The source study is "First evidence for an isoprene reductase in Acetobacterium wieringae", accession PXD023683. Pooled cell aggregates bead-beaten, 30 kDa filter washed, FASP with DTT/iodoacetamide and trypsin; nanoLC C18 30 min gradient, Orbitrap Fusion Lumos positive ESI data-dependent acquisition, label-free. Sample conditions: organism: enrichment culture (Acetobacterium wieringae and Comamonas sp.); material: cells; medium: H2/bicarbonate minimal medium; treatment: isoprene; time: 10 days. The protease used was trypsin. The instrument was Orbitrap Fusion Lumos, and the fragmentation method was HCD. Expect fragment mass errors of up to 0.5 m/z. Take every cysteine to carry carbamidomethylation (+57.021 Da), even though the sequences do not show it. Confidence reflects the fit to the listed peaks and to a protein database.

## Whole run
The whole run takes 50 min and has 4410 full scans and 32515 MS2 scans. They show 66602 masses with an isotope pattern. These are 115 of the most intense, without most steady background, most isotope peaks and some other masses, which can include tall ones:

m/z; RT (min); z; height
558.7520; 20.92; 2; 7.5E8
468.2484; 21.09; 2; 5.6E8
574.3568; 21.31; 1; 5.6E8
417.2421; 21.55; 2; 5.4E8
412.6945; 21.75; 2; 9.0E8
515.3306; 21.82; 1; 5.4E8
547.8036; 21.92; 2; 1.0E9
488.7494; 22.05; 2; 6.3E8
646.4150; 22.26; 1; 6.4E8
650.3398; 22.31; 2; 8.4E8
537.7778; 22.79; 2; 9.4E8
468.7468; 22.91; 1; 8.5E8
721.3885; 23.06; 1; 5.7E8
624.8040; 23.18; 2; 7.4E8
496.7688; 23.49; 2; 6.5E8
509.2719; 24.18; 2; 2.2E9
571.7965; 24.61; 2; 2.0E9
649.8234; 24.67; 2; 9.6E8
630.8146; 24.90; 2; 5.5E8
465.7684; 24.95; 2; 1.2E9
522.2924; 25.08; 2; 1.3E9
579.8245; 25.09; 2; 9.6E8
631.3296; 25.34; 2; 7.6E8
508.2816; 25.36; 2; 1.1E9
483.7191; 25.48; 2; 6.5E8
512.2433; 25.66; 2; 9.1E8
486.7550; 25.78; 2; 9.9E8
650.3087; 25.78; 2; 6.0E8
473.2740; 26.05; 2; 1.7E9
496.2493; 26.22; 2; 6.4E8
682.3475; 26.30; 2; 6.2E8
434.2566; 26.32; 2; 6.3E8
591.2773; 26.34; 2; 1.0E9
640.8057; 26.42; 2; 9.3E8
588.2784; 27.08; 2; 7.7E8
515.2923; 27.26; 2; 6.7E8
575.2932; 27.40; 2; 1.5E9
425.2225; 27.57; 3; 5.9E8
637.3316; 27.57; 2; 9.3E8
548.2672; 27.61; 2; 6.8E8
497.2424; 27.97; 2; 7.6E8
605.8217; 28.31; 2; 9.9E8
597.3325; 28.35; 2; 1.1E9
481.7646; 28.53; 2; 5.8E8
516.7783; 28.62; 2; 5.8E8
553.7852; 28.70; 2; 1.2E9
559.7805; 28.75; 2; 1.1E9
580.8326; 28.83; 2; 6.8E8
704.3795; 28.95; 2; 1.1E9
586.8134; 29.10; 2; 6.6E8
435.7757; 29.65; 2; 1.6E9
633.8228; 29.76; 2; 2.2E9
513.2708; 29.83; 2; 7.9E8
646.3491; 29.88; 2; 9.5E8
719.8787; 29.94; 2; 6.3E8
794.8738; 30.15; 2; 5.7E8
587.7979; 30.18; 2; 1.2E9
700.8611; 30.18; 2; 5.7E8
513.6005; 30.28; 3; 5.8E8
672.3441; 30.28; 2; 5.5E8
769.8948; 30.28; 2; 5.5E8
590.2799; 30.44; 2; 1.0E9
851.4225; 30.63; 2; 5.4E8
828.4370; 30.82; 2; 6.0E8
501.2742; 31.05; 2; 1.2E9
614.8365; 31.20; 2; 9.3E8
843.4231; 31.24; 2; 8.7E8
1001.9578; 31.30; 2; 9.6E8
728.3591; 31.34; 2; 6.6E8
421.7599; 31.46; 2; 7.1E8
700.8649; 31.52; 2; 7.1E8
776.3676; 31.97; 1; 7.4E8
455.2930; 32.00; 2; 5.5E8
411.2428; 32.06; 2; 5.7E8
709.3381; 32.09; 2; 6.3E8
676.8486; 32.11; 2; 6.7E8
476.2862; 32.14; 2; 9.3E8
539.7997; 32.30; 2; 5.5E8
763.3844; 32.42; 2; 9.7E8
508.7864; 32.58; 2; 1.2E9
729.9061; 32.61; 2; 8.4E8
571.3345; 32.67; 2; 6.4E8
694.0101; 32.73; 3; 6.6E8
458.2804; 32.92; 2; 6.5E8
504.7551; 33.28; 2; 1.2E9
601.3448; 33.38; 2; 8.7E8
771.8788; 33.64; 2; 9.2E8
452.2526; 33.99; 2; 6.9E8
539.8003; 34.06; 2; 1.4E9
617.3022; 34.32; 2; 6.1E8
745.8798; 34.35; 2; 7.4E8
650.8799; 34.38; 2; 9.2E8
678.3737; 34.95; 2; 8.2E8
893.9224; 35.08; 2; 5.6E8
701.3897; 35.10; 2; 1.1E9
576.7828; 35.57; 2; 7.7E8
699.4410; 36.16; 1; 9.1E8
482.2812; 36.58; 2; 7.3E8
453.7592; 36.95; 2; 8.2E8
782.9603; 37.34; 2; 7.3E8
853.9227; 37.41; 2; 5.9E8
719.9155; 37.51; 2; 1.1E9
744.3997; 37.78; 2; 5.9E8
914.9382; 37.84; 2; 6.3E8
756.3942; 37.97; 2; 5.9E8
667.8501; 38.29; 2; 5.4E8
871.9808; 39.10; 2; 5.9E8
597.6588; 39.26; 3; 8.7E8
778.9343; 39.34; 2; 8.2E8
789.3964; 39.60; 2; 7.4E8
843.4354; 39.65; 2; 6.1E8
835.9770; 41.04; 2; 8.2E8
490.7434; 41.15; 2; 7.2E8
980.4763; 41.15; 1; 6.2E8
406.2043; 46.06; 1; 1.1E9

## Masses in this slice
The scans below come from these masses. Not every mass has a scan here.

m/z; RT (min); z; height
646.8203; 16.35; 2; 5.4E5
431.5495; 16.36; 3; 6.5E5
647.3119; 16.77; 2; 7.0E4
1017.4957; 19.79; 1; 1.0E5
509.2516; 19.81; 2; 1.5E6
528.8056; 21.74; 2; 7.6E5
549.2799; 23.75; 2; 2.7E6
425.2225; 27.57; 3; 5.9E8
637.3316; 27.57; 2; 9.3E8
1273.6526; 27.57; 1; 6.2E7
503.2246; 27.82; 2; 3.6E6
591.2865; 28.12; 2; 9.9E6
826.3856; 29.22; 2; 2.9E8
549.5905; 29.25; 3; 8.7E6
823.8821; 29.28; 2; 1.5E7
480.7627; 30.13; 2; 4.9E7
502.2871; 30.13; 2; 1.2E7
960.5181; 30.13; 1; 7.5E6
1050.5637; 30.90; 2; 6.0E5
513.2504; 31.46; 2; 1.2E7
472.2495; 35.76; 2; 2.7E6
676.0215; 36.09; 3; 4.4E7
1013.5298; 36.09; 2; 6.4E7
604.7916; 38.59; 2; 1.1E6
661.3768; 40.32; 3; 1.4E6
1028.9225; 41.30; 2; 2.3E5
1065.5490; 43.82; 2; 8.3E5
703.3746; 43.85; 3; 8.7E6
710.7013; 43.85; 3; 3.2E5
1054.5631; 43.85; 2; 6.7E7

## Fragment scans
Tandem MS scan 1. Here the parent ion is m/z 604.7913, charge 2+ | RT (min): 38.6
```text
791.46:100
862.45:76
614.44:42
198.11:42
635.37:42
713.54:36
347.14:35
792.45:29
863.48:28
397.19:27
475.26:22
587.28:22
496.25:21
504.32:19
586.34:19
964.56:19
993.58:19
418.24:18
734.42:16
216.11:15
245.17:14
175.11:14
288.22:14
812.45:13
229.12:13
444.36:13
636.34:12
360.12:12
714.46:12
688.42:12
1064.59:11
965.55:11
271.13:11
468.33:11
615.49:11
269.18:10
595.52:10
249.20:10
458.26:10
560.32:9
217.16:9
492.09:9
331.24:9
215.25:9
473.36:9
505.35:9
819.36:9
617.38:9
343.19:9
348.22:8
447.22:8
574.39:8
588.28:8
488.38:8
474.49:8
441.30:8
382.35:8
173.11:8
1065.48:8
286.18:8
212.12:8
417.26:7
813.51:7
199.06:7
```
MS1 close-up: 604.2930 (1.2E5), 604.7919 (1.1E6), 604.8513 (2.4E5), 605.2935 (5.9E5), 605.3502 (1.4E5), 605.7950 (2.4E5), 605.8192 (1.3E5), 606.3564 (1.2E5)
Candidates, best first: {"(+43.01)-TAMAGVMSEIR": "90%"}
Fragment matches: 175.11 -> y1+, 288.22 -> y2+, 417.26 -> y3+, 504.32 -> y4+, 635.37 -> y5+, 734.42 -> y6+, 791.46 -> y7+, 862.45 -> y8+, 993.58 -> y9+, 1064.59 -> y10+, 216.11 -> b2+, 347.14 -> b3+, 418.24 -> b4+, 475.26 -> b5+, 574.39 -> b6+, 617.38 -> y5-H2O+, 488.38 -> y9-H2O++, 198.11 -> b2-H2O+, 447.22 -> a5+, 505.35 -> y4+ iso1, 636.34 -> y5+ iso1, 863.48 -> y8+ iso1, 1065.48 -> y10+ iso1

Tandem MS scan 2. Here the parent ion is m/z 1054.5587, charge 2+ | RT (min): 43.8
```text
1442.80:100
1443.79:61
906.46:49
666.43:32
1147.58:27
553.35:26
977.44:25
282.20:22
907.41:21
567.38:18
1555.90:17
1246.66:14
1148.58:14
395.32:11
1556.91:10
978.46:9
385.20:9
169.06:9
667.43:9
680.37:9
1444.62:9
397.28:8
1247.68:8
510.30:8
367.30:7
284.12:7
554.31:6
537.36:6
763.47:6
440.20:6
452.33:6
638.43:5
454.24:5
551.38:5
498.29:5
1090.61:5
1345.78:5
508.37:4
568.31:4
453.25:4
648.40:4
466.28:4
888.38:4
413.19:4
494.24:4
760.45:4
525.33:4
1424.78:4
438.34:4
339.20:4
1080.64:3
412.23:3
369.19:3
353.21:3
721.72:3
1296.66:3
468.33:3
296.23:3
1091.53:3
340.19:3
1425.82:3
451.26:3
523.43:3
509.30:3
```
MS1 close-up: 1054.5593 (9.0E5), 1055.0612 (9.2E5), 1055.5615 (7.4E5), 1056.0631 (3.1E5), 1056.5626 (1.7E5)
Candidates, best first: {"GVDPALLPVVGIAPEWMSEK": "99%"}
Fragment matches: 494.24 -> y4+, 680.37 -> y5+, 906.46 -> y7+, 977.44 -> y8+, 1090.61 -> y9+, 1147.58 -> y10+, 1246.66 -> y11+, 1345.78 -> y12+, 1442.80 -> y13+, 1555.90 -> y14+, 369.19 -> b4+, 440.20 -> b5+, 553.35 -> b6+, 666.43 -> b7+, 763.47 -> b8+, 888.38 -> y7-H2O+, 1424.78 -> y13-H2O+, 648.40 -> b7-H2O+, 412.23 -> a5+, 525.33 -> a6+, 638.43 -> a7+, 554.31 -> b6+ iso1, 667.43 -> b7+ iso1, 907.41 -> y7+ iso1, 978.46 -> y8+ iso1, 1091.53 -> y9+ iso1, 1148.58 -> y10+ iso1, 1247.68 -> y11+ iso1, 1443.79 -> y13+ iso1, 1556.91 -> y14+ iso1

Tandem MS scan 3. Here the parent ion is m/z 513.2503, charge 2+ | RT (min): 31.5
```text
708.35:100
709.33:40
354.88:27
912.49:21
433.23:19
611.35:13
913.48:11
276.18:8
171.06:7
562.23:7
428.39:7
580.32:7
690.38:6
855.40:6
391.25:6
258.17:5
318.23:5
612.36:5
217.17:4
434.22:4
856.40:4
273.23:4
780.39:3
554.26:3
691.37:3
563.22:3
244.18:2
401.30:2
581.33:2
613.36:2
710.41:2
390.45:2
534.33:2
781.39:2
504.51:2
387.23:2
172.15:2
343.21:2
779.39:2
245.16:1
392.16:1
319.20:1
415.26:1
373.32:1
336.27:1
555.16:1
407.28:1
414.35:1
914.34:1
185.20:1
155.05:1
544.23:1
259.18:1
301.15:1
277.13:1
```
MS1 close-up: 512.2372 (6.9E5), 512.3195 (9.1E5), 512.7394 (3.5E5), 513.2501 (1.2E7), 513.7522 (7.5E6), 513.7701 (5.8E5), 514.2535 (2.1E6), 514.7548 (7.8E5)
Candidates, best first: {"LGFPGYDEK": "99%"}
Fragment matches: 276.18 -> y2+, 391.25 -> y3+, 554.26 -> y4+, 611.35 -> y5+, 708.35 -> y6+, 354.88 -> y6++, 855.40 -> y7+, 428.39 -> y7++, 912.49 -> y8+, 171.06 -> b2+, 318.23 -> b3+, 258.17 -> y2-H2O+, 690.38 -> y6-H2O+, 392.16 -> y3+ iso1, 555.16 -> y4+ iso1, 612.36 -> y5+ iso1, 709.33 -> y6+ iso1, 856.40 -> y7+ iso1, 913.48 -> y8+ iso1

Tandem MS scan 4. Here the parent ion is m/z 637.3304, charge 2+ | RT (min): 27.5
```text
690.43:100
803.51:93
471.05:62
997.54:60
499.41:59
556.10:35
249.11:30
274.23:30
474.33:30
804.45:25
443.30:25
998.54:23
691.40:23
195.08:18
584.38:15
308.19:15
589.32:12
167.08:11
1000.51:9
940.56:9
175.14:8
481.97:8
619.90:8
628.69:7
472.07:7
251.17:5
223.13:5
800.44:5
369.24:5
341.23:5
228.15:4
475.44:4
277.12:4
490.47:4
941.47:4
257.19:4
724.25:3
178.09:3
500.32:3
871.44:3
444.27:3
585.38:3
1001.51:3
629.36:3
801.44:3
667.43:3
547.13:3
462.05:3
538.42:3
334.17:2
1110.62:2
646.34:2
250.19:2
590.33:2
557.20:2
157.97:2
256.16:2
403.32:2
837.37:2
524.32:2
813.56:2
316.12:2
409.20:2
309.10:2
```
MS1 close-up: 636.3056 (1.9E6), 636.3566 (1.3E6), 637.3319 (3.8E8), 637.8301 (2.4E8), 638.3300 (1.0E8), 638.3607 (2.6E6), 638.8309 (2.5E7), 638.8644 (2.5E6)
Candidates, best first: {"YLGHITDAEVR": "99%"}
Fragment matches: 175.14 -> y1+, 274.23 -> y2+, 403.32 -> y3+, 474.33 -> y4+, 589.32 -> y5+, 690.43 -> y6+, 803.51 -> y7+, 940.56 -> y8+, 471.05 -> y8++, 997.54 -> y9+, 499.41 -> y9++, 1110.62 -> y10+, 556.10 -> y10++, 277.12 -> b2+, 334.17 -> b3+, 584.38 -> b5+, 800.44 -> b7+, 871.44 -> b8+, 1000.51 -> b9+, 257.19 -> y2-NH3+, 316.12 -> b3-H2O+, 667.43 -> b6-H2O+, 249.11 -> a2+, 443.30 -> a4+, 475.44 -> y4+ iso1, 585.38 -> b5+ iso1, 590.33 -> y5+ iso1, 691.40 -> y6+ iso1, 801.44 -> b7+ iso1, 804.45 -> y7+ iso1, 941.47 -> y8+ iso1, 998.54 -> y9+ iso1, 1001.51 -> b9+ iso1

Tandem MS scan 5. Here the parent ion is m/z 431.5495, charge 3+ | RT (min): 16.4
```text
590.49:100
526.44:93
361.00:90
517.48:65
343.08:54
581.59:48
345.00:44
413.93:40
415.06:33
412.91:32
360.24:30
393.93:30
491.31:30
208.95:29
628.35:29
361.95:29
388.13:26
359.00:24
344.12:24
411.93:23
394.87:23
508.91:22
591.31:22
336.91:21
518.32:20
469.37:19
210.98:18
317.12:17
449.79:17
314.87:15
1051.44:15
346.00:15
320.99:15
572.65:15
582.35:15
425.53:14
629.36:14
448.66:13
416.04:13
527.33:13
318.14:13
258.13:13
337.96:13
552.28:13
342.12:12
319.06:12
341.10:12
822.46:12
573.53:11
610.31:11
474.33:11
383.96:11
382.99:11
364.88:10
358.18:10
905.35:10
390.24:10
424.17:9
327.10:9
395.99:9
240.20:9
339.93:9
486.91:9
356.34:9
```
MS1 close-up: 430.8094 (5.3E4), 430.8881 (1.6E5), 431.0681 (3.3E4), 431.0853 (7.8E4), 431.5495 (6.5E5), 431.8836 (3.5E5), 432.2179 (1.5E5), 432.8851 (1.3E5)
Candidates, best first: {"IKNDGHHTNEK": "99%"}
Fragment matches: 390.24 -> y3+, 491.31 -> y4+, 628.35 -> y5+, 314.87 -> y5++, 822.46 -> y7+, 411.93 -> y7++, 469.37 -> y8++, 1051.44 -> y9+, 526.44 -> y9++, 590.49 -> y10++, 393.93 -> y10+++, 356.34 -> b3+, 258.13 -> y2-H2O+, 382.99 -> b10+++ or y6++, 629.36 -> y5+ iso1

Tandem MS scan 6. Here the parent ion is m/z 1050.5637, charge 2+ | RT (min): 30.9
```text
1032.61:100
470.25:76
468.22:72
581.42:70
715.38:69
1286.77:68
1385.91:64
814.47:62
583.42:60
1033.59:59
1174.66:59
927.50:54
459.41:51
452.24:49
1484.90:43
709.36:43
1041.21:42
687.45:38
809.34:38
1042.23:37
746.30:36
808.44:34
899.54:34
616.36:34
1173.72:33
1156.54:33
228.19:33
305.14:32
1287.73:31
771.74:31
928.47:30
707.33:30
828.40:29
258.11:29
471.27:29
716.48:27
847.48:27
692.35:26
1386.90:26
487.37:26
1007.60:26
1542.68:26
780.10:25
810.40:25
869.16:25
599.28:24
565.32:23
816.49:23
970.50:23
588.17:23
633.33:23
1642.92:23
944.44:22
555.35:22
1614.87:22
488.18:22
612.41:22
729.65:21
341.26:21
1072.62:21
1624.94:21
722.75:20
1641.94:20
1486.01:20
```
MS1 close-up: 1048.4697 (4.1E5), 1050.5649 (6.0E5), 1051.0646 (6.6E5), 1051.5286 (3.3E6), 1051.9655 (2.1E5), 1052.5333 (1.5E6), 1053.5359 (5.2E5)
Candidates, best first: {"KTEQEVVLTQQEEVLAQK": "99%"}
Fragment matches: 459.41 -> y4+, 687.45 -> y6+, 816.49 -> y7+, 944.44 -> y8+, 1072.62 -> y9+, 1173.72 -> y10+, 1286.77 -> y11+, 1385.91 -> y12+, 1484.90 -> y13+, 487.37 -> b4+, 616.36 -> b5+, 715.38 -> b6+, 814.47 -> b7+, 927.50 -> b8+, 1156.54 -> b10+, 1542.68 -> b13+, 1641.94 -> b14+, 258.11 -> y2-NH3+, 341.26 -> b3-H2O+, 470.25 -> b4-NH3+, 599.28 -> b5-NH3+, 1624.94 -> b14-NH3+, 899.54 -> a8+, 471.27 -> b4-NH3+ iso1, 716.48 -> b6+ iso1, 928.47 -> b8+ iso1, 1287.73 -> y11+ iso1, 1386.90 -> y12+ iso1, 1486.01 -> y13+ iso1, 1642.92 -> b14+ iso1

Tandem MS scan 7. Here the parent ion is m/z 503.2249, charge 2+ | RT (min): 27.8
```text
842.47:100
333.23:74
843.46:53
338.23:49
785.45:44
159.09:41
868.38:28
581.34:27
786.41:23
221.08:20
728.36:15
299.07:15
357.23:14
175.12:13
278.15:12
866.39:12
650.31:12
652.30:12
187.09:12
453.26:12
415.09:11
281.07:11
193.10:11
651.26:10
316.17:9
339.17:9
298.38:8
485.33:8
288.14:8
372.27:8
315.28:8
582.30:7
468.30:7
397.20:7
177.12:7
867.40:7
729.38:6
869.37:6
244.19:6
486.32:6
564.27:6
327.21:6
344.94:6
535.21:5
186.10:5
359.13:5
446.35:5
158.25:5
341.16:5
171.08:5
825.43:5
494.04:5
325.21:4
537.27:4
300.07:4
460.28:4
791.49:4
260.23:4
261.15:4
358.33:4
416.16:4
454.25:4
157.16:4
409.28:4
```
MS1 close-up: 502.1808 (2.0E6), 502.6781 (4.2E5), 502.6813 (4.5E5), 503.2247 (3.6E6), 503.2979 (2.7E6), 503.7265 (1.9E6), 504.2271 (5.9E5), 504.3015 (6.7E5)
Candidates, best first: {"YGGFQDYR": "99%"}
Fragment matches: 175.12 -> y1+, 338.23 -> y2+, 453.26 -> y3+, 581.34 -> y4+, 728.36 -> y5+, 785.45 -> y6+, 842.47 -> y7+, 221.08 -> b2+, 278.15 -> b3+, 157.16 -> y1-H2O+, 564.27 -> y4-NH3+, 825.43 -> y7-NH3+, 260.23 -> b3-H2O+, 535.21 -> b5-H2O+, 650.31 -> b6-H2O+, 193.10 -> a2+, 397.20 -> a4+, 454.25 -> y3+ iso1, 582.30 -> y4+ iso1, 729.38 -> y5+ iso1, 786.41 -> y6+ iso1, 843.46 -> y7+ iso1

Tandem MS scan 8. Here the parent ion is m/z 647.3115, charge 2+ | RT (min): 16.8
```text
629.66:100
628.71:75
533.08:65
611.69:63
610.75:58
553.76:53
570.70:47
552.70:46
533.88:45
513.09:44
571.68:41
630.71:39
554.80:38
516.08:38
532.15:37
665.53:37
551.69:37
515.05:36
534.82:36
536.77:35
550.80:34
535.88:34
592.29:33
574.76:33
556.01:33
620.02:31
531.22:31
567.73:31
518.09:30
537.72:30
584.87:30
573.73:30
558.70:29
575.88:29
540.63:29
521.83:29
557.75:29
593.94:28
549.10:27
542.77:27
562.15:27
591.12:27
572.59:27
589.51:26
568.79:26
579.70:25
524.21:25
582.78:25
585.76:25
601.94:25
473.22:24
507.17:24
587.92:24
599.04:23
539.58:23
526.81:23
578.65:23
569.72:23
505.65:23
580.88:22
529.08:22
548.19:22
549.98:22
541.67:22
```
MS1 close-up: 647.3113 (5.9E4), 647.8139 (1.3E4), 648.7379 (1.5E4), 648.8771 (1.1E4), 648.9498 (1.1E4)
Candidates, best first: no reliable match

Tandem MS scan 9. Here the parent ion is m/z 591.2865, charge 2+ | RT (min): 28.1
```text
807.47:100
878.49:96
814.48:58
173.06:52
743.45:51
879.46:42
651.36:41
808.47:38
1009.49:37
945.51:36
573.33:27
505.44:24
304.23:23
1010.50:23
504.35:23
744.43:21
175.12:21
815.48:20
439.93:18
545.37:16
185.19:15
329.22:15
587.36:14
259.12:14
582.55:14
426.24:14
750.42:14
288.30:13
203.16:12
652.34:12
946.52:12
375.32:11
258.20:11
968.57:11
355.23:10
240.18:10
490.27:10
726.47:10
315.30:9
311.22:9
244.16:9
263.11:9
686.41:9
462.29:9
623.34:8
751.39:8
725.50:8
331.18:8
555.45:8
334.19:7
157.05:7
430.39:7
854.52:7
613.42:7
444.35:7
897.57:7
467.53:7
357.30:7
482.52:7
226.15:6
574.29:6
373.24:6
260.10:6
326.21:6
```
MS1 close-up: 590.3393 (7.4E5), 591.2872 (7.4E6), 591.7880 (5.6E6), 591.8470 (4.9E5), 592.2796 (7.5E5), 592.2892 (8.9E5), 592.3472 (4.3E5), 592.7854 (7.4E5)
Against scan 1, the neutral mass is about 27.01 Da lighter. Shared peaks include scan 1's y1+, y2+ and y4+.
Candidates, best first: {"TAMAGVM(+15.99)SEIR": "99%"}
Fragment matches: 175.12 -> y1+, 288.30 -> y2+, 504.35 -> y4+, 651.36 -> y5+, 326.21 -> y5++, 750.42 -> y6+, 807.47 -> y7+, 878.49 -> y8+, 439.93 -> y8++, 1009.49 -> y9+, 505.44 -> y9++, 173.06 -> b2+, 304.23 -> b3+, 375.32 -> b4+, 357.30 -> b4-H2O+, 582.55 -> prec-H2O++, 652.34 -> y5+ iso1, 751.39 -> y6+ iso1, 808.47 -> y7+ iso1, 879.46 -> y8+ iso1, 1010.50 -> y9+ iso1

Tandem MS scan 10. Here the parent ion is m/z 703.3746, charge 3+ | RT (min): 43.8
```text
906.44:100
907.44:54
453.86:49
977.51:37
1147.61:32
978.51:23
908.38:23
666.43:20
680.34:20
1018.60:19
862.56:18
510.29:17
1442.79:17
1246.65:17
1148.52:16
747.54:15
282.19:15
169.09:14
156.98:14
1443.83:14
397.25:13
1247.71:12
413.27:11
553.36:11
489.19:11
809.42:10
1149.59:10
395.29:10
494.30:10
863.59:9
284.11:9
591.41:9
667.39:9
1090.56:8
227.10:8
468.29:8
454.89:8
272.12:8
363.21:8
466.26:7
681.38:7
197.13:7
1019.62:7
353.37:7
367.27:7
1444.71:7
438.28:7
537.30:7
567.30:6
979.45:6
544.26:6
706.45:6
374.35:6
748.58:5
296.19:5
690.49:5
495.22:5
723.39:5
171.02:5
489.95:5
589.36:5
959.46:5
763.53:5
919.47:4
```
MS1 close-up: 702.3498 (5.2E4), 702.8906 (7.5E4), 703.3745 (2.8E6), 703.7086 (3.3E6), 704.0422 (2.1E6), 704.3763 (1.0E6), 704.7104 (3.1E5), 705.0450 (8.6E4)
Same neutral mass as scan 2, at another charge and at about the same time. Recurring here: that scan's y4+, y5+, y7+, y8+, y9+, y10+, y11+ and y13+.
Candidates, best first: {"GVDPALLPVVGIAPEWMSEK": "99%"}
Fragment matches: 363.21 -> y3+, 494.30 -> y4+, 680.34 -> y5+, 809.42 -> y6+, 906.44 -> y7+, 453.86 -> y7++, 977.51 -> y8+, 489.19 -> y8++, 1090.56 -> y9+, 1147.61 -> y10+, 1246.65 -> y11+, 1442.79 -> y13+, 272.12 -> b3+, 553.36 -> b6+, 666.43 -> b7+, 763.53 -> b8+, 862.56 -> b9+, 1018.60 -> b11+, 510.29 -> b11++, 959.46 -> y8-H2O+, 667.39 -> b7+ iso1, 681.38 -> y5+ iso1, 863.59 -> b9+ iso1, 907.44 -> y7+ iso1, 978.51 -> y8+ iso1, 1019.62 -> b11+ iso1, 1148.52 -> y10+ iso1, 1247.71 -> y11+ iso1, 1443.83 -> y13+ iso1

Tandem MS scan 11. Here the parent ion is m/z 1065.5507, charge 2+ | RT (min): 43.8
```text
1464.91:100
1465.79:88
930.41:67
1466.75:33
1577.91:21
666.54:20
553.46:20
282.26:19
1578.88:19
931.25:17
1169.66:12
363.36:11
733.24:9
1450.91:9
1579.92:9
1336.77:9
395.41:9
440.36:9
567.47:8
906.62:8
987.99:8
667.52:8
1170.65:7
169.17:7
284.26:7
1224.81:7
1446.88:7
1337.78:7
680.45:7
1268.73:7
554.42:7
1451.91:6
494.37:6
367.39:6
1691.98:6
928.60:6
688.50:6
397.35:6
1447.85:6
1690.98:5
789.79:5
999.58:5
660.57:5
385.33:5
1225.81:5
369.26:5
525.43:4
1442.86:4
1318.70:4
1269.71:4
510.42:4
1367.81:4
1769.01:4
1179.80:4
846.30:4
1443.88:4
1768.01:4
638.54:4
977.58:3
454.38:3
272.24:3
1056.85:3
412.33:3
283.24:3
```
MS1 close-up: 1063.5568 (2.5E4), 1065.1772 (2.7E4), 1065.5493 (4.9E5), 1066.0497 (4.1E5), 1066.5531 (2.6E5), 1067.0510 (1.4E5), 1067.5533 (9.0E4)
Against scan 2, the neutral mass is about 21.98 Da heavier. Shared peaks include scan 2's b4+, b5+, b6+, b7+, y4+ and y5+. Moved by the same mass: scan 2's y7+ to 928.60, y8+ to 999.58, y10+ to 1169.66, y11+ to 1268.73, y12+ to 1367.81.
Candidates, best first: {"GVDPALLPVVGIAPEWMSEK + a sodium ion in place of a proton (+21.982 Da) (site open)": "90%"}
Fragment matches: 363.36 -> y3+, 494.37 -> y4+, 680.45 -> y5+, 928.60 -> y7+, 999.58 -> y8+, 1169.66 -> y10+, 1268.73 -> y11+, 1367.81 -> y12+, 1464.91 -> y13+, 733.24 -> y13++, 1577.91 -> y14+, 1690.98 -> y15+, 846.30 -> y15++, 930.41 -> y17++, 272.24 -> b3+, 369.26 -> b4+, 440.36 -> b5+, 553.46 -> b6+, 666.54 -> b7+, 1450.91 -> b15+, 1768.01 -> b17+, 1446.88 -> y13-H2O+, 412.33 -> a5+, 525.43 -> a6+, 638.54 -> a7+, 1056.85 -> prec-H2O++, 554.42 -> b6+ iso1, 667.52 -> b7+ iso1, 1170.65 -> y10+ iso1, 1269.71 -> y11+ iso1, 1451.91 -> b15+ iso1, 1465.79 -> y13+ iso1, 1578.88 -> y14+ iso1, 1691.98 -> y15+ iso1, 1769.01 -> b17+ iso1

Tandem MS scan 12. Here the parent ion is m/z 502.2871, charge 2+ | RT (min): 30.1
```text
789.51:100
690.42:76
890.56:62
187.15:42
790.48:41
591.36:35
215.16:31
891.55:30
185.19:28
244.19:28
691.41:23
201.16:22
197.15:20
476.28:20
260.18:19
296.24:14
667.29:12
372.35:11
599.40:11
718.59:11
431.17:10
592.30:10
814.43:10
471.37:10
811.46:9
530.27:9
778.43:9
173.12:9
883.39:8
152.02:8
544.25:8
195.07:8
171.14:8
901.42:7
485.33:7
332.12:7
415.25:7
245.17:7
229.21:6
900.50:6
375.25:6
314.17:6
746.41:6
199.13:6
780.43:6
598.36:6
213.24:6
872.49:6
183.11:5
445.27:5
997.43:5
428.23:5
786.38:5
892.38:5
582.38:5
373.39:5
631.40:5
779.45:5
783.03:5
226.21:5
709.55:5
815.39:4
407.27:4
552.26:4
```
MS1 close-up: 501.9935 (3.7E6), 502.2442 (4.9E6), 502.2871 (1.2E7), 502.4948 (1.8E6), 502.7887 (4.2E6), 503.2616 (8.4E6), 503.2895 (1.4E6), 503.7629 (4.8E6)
Candidates, best first: {"ITVVDTDLK": "99%"}
Fragment matches: 260.18 -> y2+, 375.25 -> y3+, 476.28 -> y4+, 591.36 -> y5+, 690.42 -> y6+, 789.51 -> y7+, 890.56 -> y8+, 215.16 -> b2+, 314.17 -> b3+, 872.49 -> y8-H2O+, 197.15 -> b2-H2O+, 296.24 -> b3-H2O+, 187.15 -> a2+, 592.30 -> y5+ iso1, 691.41 -> y6+ iso1, 790.48 -> y7+ iso1, 891.55 -> y8+ iso1

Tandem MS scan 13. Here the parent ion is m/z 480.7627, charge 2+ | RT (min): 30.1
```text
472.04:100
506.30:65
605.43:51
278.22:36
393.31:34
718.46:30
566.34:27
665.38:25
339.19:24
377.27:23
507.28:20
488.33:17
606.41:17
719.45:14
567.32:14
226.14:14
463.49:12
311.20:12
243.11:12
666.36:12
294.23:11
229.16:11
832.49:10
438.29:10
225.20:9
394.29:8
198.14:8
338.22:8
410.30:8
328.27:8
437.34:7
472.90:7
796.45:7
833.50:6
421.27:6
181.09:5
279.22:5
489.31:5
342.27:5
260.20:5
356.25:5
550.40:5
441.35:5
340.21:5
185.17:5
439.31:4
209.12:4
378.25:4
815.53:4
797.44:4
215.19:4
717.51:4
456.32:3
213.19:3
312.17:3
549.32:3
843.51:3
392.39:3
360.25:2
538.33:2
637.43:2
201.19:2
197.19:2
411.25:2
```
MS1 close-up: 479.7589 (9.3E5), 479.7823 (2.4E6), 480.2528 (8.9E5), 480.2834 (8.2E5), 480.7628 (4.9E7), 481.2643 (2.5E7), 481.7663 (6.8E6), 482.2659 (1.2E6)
Candidates, best first: {"QNLVEVMK": "99%"}
Fragment matches: 278.22 -> y2+, 377.27 -> y3+, 506.30 -> y4+, 605.43 -> y5+, 718.46 -> y6+, 832.49 -> y7+, 243.11 -> b2+, 356.25 -> b3+, 260.20 -> y2-H2O+, 488.33 -> y4-H2O+, 294.23 -> y5-H2O++, 815.53 -> y7-NH3+, 225.20 -> b2-H2O+, 226.14 -> b2-NH3+, 338.22 -> b3-H2O+, 339.19 -> b3-NH3+, 437.34 -> b4-H2O+, 438.29 -> b4-NH3+, 566.34 -> b5-H2O+, 665.38 -> b6-H2O+, 796.45 -> b7-H2O+, 215.19 -> a2+, 328.27 -> a3+, 472.04 -> prec-H2O++, 378.25 -> y3+ iso1, 507.28 -> y4+ iso1, 606.41 -> y5+ iso1, 719.45 -> y6+ iso1, 833.50 -> y7+ iso1

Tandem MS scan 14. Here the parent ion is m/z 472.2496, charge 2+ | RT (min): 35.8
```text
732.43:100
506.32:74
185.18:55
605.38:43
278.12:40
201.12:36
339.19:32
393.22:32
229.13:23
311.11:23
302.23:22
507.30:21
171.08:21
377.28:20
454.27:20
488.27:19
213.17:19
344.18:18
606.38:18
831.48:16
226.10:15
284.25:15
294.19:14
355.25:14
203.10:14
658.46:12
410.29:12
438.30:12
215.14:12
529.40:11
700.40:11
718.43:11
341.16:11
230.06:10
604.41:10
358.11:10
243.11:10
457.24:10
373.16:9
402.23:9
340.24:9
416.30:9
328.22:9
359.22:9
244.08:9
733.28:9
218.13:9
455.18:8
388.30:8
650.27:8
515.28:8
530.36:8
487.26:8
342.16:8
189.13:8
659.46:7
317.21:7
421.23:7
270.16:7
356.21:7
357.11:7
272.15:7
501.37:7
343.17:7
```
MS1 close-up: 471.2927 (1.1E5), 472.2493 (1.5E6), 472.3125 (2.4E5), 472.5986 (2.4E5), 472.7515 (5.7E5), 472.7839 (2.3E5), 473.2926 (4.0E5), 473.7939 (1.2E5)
Against scan 13, the neutral mass is about 17.03 Da lighter. Recurring here: that scan's y2+, y3+, y4+, y5+ and y6+. Shifted by that mass: that scan's b2+ to 226.10, b3+ to 339.19.
Candidates, best first: {"(-17.03)-QNLVEVMK": "99%"}
Fragment matches: 278.12 -> y2+, 377.28 -> y3+, 506.32 -> y4+, 605.38 -> y5+, 718.43 -> y6+, 226.10 -> b2+, 339.19 -> b3+, 438.30 -> b4+, 488.27 -> y4-H2O+, 700.40 -> y6-H2O+, 421.23 -> b4-NH3+, 311.11 -> a3+, 507.30 -> y4+ iso1, 606.38 -> y5+ iso1

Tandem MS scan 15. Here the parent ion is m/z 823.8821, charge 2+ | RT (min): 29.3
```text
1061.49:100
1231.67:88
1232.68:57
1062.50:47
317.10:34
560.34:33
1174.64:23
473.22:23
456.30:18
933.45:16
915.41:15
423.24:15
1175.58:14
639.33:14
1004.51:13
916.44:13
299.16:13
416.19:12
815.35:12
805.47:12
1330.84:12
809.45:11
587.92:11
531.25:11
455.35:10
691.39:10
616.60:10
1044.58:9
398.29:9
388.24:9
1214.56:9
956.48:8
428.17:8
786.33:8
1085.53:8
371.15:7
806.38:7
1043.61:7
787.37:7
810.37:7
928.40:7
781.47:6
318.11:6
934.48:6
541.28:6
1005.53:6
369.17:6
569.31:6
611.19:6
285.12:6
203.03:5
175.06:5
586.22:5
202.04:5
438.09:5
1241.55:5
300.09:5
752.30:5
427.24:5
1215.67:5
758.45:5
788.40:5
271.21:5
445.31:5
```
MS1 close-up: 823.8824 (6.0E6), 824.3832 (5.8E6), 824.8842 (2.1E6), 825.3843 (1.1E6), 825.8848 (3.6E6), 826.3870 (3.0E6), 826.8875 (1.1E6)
Candidates, best first: {"DSNVGIGAQNMHFEK": "99%"}
Fragment matches: 423.24 -> y3+, 560.34 -> y4+, 691.39 -> y5+, 805.47 -> y6+, 933.45 -> y7+, 1004.51 -> y8+, 1061.49 -> y9+, 531.25 -> y9++, 1174.64 -> y10+, 587.92 -> y10++, 1231.67 -> y11+, 616.60 -> y11++, 1330.84 -> y12+, 203.03 -> b2+, 317.10 -> b3+, 416.19 -> b4+, 473.22 -> b5+, 586.22 -> b6+, 956.48 -> b10+, 915.41 -> y7-H2O+, 1043.61 -> y9-H2O+, 1044.58 -> y9-NH3+, 1214.56 -> y11-NH3+, 299.16 -> b3-H2O+, 398.29 -> b4-H2O+, 455.35 -> b5-H2O+, 456.30 -> b5-NH3+, 569.31 -> b6-NH3+, 175.06 -> a2+, 388.24 -> a4+, 445.31 -> a5+, 928.40 -> a10+, 806.38 -> y6+ iso1, 934.48 -> y7+ iso1, 1005.53 -> y8+ iso1, 1062.50 -> y9+ iso1, 1175.58 -> y10+ iso1, 1215.67 -> y11-NH3+ iso1, 1232.68 -> y11+ iso1

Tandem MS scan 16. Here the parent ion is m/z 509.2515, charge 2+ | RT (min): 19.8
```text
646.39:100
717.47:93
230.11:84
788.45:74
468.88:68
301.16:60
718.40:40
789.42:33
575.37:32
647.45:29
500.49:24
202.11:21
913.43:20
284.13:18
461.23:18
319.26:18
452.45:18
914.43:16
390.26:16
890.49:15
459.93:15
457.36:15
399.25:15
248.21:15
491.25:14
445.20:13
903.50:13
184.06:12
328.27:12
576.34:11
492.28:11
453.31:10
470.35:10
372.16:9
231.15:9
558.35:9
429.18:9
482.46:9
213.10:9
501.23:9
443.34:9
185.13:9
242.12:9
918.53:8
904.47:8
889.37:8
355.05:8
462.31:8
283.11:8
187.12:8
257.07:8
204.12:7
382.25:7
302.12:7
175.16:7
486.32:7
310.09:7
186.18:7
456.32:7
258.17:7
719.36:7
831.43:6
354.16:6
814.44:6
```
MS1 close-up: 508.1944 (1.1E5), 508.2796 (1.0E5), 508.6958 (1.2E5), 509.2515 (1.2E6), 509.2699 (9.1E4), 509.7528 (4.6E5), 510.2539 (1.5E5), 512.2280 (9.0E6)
Candidates, best first: {"NDAAANAAATK": "99%"}
Fragment matches: 248.21 -> y2+, 319.26 -> y3+, 390.26 -> y4+, 461.23 -> y5+, 575.37 -> y6+, 646.39 -> y7+, 717.47 -> y8+, 788.45 -> y9+, 903.50 -> y10+, 452.45 -> y10++, 230.11 -> b2+, 301.16 -> b3+, 372.16 -> b4+, 558.35 -> y6-NH3+, 213.10 -> b2-NH3+, 283.11 -> b3-H2O+, 284.13 -> b3-NH3+, 354.16 -> b4-H2O+, 355.05 -> b4-NH3+, 202.11 -> a2+, 500.49 -> prec-H2O++, 576.34 -> y6+ iso1, 647.45 -> y7+ iso1, 718.40 -> y8+ iso1, 789.42 -> y9+ iso1, 904.47 -> y10+ iso1

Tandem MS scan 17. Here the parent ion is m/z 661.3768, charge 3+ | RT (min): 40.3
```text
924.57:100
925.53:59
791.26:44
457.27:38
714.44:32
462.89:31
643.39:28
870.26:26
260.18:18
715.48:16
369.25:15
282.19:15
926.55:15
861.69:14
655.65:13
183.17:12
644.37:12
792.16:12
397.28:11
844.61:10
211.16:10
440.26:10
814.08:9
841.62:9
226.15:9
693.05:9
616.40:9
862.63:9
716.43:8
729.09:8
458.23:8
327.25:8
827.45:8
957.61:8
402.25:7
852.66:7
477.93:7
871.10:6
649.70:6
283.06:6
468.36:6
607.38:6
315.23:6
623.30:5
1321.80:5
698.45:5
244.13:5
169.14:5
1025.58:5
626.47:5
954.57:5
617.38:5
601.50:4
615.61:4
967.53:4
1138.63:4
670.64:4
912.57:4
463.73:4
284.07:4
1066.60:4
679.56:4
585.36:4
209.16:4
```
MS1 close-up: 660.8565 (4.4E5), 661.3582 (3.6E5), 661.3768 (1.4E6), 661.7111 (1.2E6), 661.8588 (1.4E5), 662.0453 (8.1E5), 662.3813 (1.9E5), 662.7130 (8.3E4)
Candidates, best first: {"DKGTPVNEALIKDILDIK": "99%"}
Fragment matches: 260.18 -> y2+, 601.50 -> y5+, 844.61 -> y7+, 957.61 -> y8+, 693.05 -> y12++, 791.26 -> y14++, 870.26 -> y16++, 623.30 -> y17+++, 244.13 -> b2+, 402.25 -> b4+, 912.57 -> b9+, 1025.58 -> b10+, 1138.63 -> b11+, 698.45 -> y6-H2O+, 827.45 -> y7-NH3+, 226.15 -> b2-H2O+, 841.62 -> y15++ or b8+, 655.65 -> prec-H2O+++

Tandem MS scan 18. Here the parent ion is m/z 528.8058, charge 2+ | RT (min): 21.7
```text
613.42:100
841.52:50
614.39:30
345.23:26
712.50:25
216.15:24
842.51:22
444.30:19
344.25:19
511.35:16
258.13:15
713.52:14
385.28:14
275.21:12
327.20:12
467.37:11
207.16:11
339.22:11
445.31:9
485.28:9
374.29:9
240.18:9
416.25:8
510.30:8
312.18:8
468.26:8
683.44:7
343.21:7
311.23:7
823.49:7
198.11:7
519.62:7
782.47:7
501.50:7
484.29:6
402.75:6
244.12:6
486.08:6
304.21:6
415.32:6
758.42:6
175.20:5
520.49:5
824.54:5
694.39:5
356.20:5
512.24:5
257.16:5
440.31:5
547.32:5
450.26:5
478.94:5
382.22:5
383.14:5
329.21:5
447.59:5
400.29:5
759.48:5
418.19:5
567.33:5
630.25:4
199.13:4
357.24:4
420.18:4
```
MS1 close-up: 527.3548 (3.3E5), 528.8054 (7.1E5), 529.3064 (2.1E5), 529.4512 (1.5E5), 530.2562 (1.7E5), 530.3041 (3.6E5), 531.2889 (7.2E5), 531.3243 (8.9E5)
Candidates, best first: {"SKEVPAAVQK": "99%"}
Fragment matches: 275.21 -> y2+, 374.29 -> y3+, 445.31 -> y4+, 613.42 -> y6+, 712.50 -> y7+, 841.52 -> y8+, 485.28 -> y9++, 216.15 -> b2+, 345.23 -> b3+, 444.30 -> b4+, 683.44 -> b7+, 782.47 -> b8+, 257.16 -> y2-H2O+, 258.13 -> y2-NH3+, 823.49 -> y8-H2O+, 198.11 -> b2-H2O+, 327.20 -> b3-H2O+, 416.25 -> a4+, 614.39 -> y6+ iso1, 713.52 -> y7+ iso1, 842.51 -> y8+ iso1

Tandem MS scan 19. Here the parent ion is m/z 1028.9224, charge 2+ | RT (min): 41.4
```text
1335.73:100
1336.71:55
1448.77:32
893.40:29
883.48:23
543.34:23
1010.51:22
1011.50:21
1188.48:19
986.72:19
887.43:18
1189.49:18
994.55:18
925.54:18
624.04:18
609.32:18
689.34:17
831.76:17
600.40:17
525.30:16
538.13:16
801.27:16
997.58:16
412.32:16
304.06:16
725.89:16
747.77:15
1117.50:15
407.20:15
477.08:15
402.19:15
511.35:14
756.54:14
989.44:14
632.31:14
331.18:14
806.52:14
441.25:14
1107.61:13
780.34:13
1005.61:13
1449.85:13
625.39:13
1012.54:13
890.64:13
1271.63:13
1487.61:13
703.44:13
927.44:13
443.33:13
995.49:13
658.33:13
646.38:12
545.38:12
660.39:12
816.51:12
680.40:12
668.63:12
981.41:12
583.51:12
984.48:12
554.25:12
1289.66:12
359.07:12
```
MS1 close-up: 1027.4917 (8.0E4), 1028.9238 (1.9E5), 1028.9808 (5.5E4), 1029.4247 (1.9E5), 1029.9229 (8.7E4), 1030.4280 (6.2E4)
Candidates, best first: {"YGTALDM(+15.99)TADDMFAMMEK": "90%"}
Fragment matches: 407.20 -> y3+, 538.13 -> y4+, 609.32 -> y5+, 887.43 -> y7+, 1117.50 -> y9+, 1188.48 -> y10+, 1289.66 -> y11+, 1448.77 -> b13+, 984.48 -> y8-H2O+, 1449.85 -> b13+ iso1

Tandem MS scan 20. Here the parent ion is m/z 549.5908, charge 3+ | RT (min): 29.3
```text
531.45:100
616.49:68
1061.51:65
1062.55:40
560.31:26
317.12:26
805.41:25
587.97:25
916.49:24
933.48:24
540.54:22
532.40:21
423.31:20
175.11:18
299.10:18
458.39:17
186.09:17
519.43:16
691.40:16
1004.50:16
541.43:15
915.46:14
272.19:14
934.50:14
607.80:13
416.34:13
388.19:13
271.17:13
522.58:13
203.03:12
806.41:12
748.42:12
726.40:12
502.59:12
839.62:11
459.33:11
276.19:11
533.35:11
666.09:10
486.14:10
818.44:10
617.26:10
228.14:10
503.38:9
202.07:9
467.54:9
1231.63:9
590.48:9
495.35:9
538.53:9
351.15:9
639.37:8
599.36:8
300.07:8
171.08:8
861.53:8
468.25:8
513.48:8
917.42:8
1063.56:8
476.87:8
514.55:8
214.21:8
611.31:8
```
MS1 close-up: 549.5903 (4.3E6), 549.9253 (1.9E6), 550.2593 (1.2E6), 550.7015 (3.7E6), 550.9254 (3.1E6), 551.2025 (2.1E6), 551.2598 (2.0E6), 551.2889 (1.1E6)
The same neutral mass as scan 15, in a different charge state and at about the same time. Shared peaks include that scan's y6+, y7+, y8+, y9+, y9++, y10++, y11+ and y11++.
Candidates, best first: {"DSNVGIGAQNMHFEK": "99%"}
Fragment matches: 276.19 -> y2+, 423.31 -> y3+, 560.31 -> y4+, 691.40 -> y5+, 805.41 -> y6+, 933.48 -> y7+, 467.54 -> y7++, 1004.50 -> y8+, 1061.51 -> y9+, 531.45 -> y9++, 587.97 -> y10++, 1231.63 -> y11+, 616.49 -> y11++, 666.09 -> y12++, 203.03 -> b2+, 317.12 -> b3+, 416.34 -> b4+, 915.46 -> y7-H2O+, 299.10 -> b3-H2O+, 175.11 -> a2+, 388.19 -> a4+, 806.41 -> y6+ iso1, 934.50 -> y7+ iso1, 1062.55 -> y9+ iso1

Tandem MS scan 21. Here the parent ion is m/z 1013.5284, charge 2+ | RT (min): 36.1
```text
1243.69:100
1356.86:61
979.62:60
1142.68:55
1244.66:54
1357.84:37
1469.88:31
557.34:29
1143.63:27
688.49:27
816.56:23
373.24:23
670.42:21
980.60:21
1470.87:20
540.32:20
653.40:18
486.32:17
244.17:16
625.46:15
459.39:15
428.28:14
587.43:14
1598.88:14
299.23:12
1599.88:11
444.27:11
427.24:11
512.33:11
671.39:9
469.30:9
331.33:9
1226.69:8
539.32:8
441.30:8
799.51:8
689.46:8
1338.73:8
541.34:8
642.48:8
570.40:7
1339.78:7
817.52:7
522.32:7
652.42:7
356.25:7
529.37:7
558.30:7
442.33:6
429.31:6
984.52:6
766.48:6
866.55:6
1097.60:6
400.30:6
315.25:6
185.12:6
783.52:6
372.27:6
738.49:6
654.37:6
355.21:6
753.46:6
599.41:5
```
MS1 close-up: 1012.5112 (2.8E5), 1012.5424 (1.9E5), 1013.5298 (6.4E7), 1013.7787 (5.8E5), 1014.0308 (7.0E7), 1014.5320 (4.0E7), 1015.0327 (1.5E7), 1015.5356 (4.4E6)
Candidates, best first: {"LANEELLTYYQTQQALK": "99%"}
Fragment matches: 331.33 -> y3+, 459.39 -> y4+, 587.43 -> y5+, 688.49 -> y6+, 816.56 -> y7+, 979.62 -> y8+, 1142.68 -> y9+, 1243.69 -> y10+, 1356.86 -> y11+, 1469.88 -> y12+, 1598.88 -> y13+, 185.12 -> b2+, 299.23 -> b3+, 428.28 -> b4+, 557.34 -> b5+, 670.42 -> b6+, 783.52 -> b7+, 1338.73 -> b11+, 441.30 -> y4-H2O+, 570.40 -> y5-NH3+, 799.51 -> y7-NH3+, 1226.69 -> y10-NH3+, 539.32 -> b5-H2O+, 540.32 -> b5-NH3+, 652.42 -> b6-H2O+, 653.40 -> b6-NH3+, 766.48 -> b7-NH3+, 866.55 -> b8-H2O+, 400.30 -> a4+, 529.37 -> a5+, 642.48 -> a6+, 541.34 -> b5-NH3+ iso1, 558.30 -> b5+ iso1, 654.37 -> b6-NH3+ iso1, 671.39 -> b6+ iso1, 689.46 -> y6+ iso1, 817.52 -> y7+ iso1, 980.60 -> y8+ iso1, 1143.63 -> y9+ iso1, 1244.66 -> y10+ iso1, 1357.84 -> y11+ iso1, 1470.87 -> y12+ iso1, 1599.88 -> y13+ iso1

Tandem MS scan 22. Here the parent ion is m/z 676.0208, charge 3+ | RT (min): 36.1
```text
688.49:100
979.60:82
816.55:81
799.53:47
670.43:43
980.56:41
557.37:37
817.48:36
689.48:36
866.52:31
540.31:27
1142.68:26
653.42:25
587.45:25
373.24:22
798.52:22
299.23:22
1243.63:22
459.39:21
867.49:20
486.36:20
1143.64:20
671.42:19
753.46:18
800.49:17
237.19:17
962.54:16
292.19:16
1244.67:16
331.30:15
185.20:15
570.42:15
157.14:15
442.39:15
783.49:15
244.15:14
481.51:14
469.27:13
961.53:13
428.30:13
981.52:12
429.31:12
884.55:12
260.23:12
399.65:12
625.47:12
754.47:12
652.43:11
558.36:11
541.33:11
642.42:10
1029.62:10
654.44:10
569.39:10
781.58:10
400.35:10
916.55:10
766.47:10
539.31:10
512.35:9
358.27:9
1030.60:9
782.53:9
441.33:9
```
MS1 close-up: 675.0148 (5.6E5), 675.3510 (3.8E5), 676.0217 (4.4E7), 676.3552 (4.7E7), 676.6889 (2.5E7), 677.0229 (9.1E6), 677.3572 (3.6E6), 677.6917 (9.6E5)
The same neutral mass as scan 21, in a different charge state and at about the same time. Shared peaks include that scan's y3+, y4+, y5+, y6+, y7+, y8+, y9+ and y10+.
Candidates, best first: {"LANEELLTYYQTQQALK": "99%"}
Fragment matches: 260.23 -> y2+, 331.30 -> y3+, 459.39 -> y4+, 587.45 -> y5+, 688.49 -> y6+, 816.55 -> y7+, 979.60 -> y8+, 1142.68 -> y9+, 1243.63 -> y10+, 185.20 -> b2+, 299.23 -> b3+, 428.30 -> b4+, 557.37 -> b5+, 783.49 -> b7+, 884.55 -> b8+, 441.33 -> y4-H2O+, 442.39 -> y4-NH3+, 569.39 -> y5-H2O+, 570.42 -> y5-NH3+, 798.52 -> y7-H2O+, 962.54 -> y8-NH3+, 481.51 -> y8-H2O++, 539.31 -> b5-H2O+, 540.31 -> b5-NH3+, 652.43 -> b6-H2O+, 653.42 -> b6-NH3+, 766.47 -> b7-NH3+, 866.52 -> b8-H2O+, 1029.62 -> b9-H2O+, 400.35 -> a4+, 642.42 -> a6+, 799.53 -> y7-NH3+ or y13++, 541.33 -> b5-NH3+ iso1, 558.36 -> b5+ iso1, 654.44 -> b6-NH3+ iso1, 689.48 -> y6+ iso1, 817.48 -> y7+ iso1, 867.49 -> b8-H2O+ iso1, 980.56 -> y8+ iso1, 1143.64 -> y9+ iso1, 1244.67 -> y10+ iso1

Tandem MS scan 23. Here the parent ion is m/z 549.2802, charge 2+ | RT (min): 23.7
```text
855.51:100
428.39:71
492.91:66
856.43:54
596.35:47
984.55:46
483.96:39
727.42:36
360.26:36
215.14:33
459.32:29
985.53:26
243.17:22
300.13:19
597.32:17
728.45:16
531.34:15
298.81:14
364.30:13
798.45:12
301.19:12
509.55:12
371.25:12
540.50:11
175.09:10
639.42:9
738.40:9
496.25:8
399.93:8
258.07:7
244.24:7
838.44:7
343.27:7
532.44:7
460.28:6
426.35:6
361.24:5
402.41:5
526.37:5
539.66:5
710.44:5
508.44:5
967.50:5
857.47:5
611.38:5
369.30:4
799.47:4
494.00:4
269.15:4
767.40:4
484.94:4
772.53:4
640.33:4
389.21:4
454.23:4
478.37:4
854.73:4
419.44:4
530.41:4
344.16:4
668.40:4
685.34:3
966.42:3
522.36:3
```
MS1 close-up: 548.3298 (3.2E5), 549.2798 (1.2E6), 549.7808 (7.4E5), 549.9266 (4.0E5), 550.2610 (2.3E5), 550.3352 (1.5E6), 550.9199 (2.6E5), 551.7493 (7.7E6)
Candidates, best first: {"IEGAMHVGQR": "99%"}
Fragment matches: 175.09 -> y1+, 360.26 -> y3+, 459.32 -> y4+, 596.35 -> y5+, 298.81 -> y5++, 727.42 -> y6+, 364.30 -> y6++, 798.45 -> y7+, 399.93 -> y7++, 855.51 -> y8+, 428.39 -> y8++, 984.55 -> y9+, 492.91 -> y9++, 243.17 -> b2+, 300.13 -> b3+, 371.25 -> b4+, 639.42 -> b6+, 738.40 -> b7+, 838.44 -> y8-NH3+, 966.42 -> y9-H2O+, 967.50 -> y9-NH3+, 483.96 -> y9-H2O++, 215.14 -> a2+, 611.38 -> a6+, 767.40 -> a8+, 540.50 -> prec-H2O++, 361.24 -> y3+ iso1, 460.28 -> y4+ iso1, 597.32 -> y5+ iso1, 640.33 -> b6+ iso1, 728.45 -> y6+ iso1, 799.47 -> y7+ iso1, 856.43 -> y8+ iso1, 985.53 -> y9+ iso1

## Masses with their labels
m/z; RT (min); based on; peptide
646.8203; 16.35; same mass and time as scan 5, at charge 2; IKNDGHHTNEK
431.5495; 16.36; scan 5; IKNDGHHTNEK
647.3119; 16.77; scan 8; not assigned
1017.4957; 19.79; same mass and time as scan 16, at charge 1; NDAAANAAATK
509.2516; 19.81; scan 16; NDAAANAAATK
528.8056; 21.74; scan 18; SKEVPAAVQK
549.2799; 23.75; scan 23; IEGAMHVGQR
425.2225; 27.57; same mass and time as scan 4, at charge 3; YLGHITDAEVR
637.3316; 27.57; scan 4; YLGHITDAEVR
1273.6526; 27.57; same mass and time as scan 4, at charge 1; YLGHITDAEVR
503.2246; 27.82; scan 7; YGGFQDYR
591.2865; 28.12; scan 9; TAMAGVM(+15.99)SEIR
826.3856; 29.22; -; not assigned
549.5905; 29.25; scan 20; DSNVGIGAQNMHFEK
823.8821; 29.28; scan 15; DSNVGIGAQNMHFEK
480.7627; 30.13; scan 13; QNLVEVMK
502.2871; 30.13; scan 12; ITVVDTDLK
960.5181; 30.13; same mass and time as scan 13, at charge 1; QNLVEVMK
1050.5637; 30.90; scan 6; KTEQEVVLTQQEEVLAQK
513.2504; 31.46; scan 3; LGFPGYDEK
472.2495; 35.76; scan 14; (-17.03)-QNLVEVMK
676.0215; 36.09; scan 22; LANEELLTYYQTQQALK
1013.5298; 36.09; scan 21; LANEELLTYYQTQQALK
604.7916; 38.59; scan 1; (+43.01)-TAMAGVMSEIR
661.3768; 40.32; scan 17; DKGTPVNEALIKDILDIK
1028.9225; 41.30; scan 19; YGTALDM(+15.99)TADDMFAMMEK
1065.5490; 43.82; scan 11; GVDPALLPVVGIAPEWMSEK plus a sodium ion in place of a proton (+21.982 Da), site not determined
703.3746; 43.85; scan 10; GVDPALLPVVGIAPEWMSEK
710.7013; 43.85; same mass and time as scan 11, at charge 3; GVDPALLPVVGIAPEWMSEK with a sodium ion in place of a proton (+21.982 Da) (unlocalised)
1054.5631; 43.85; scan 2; GVDPALLPVVGIAPEWMSEK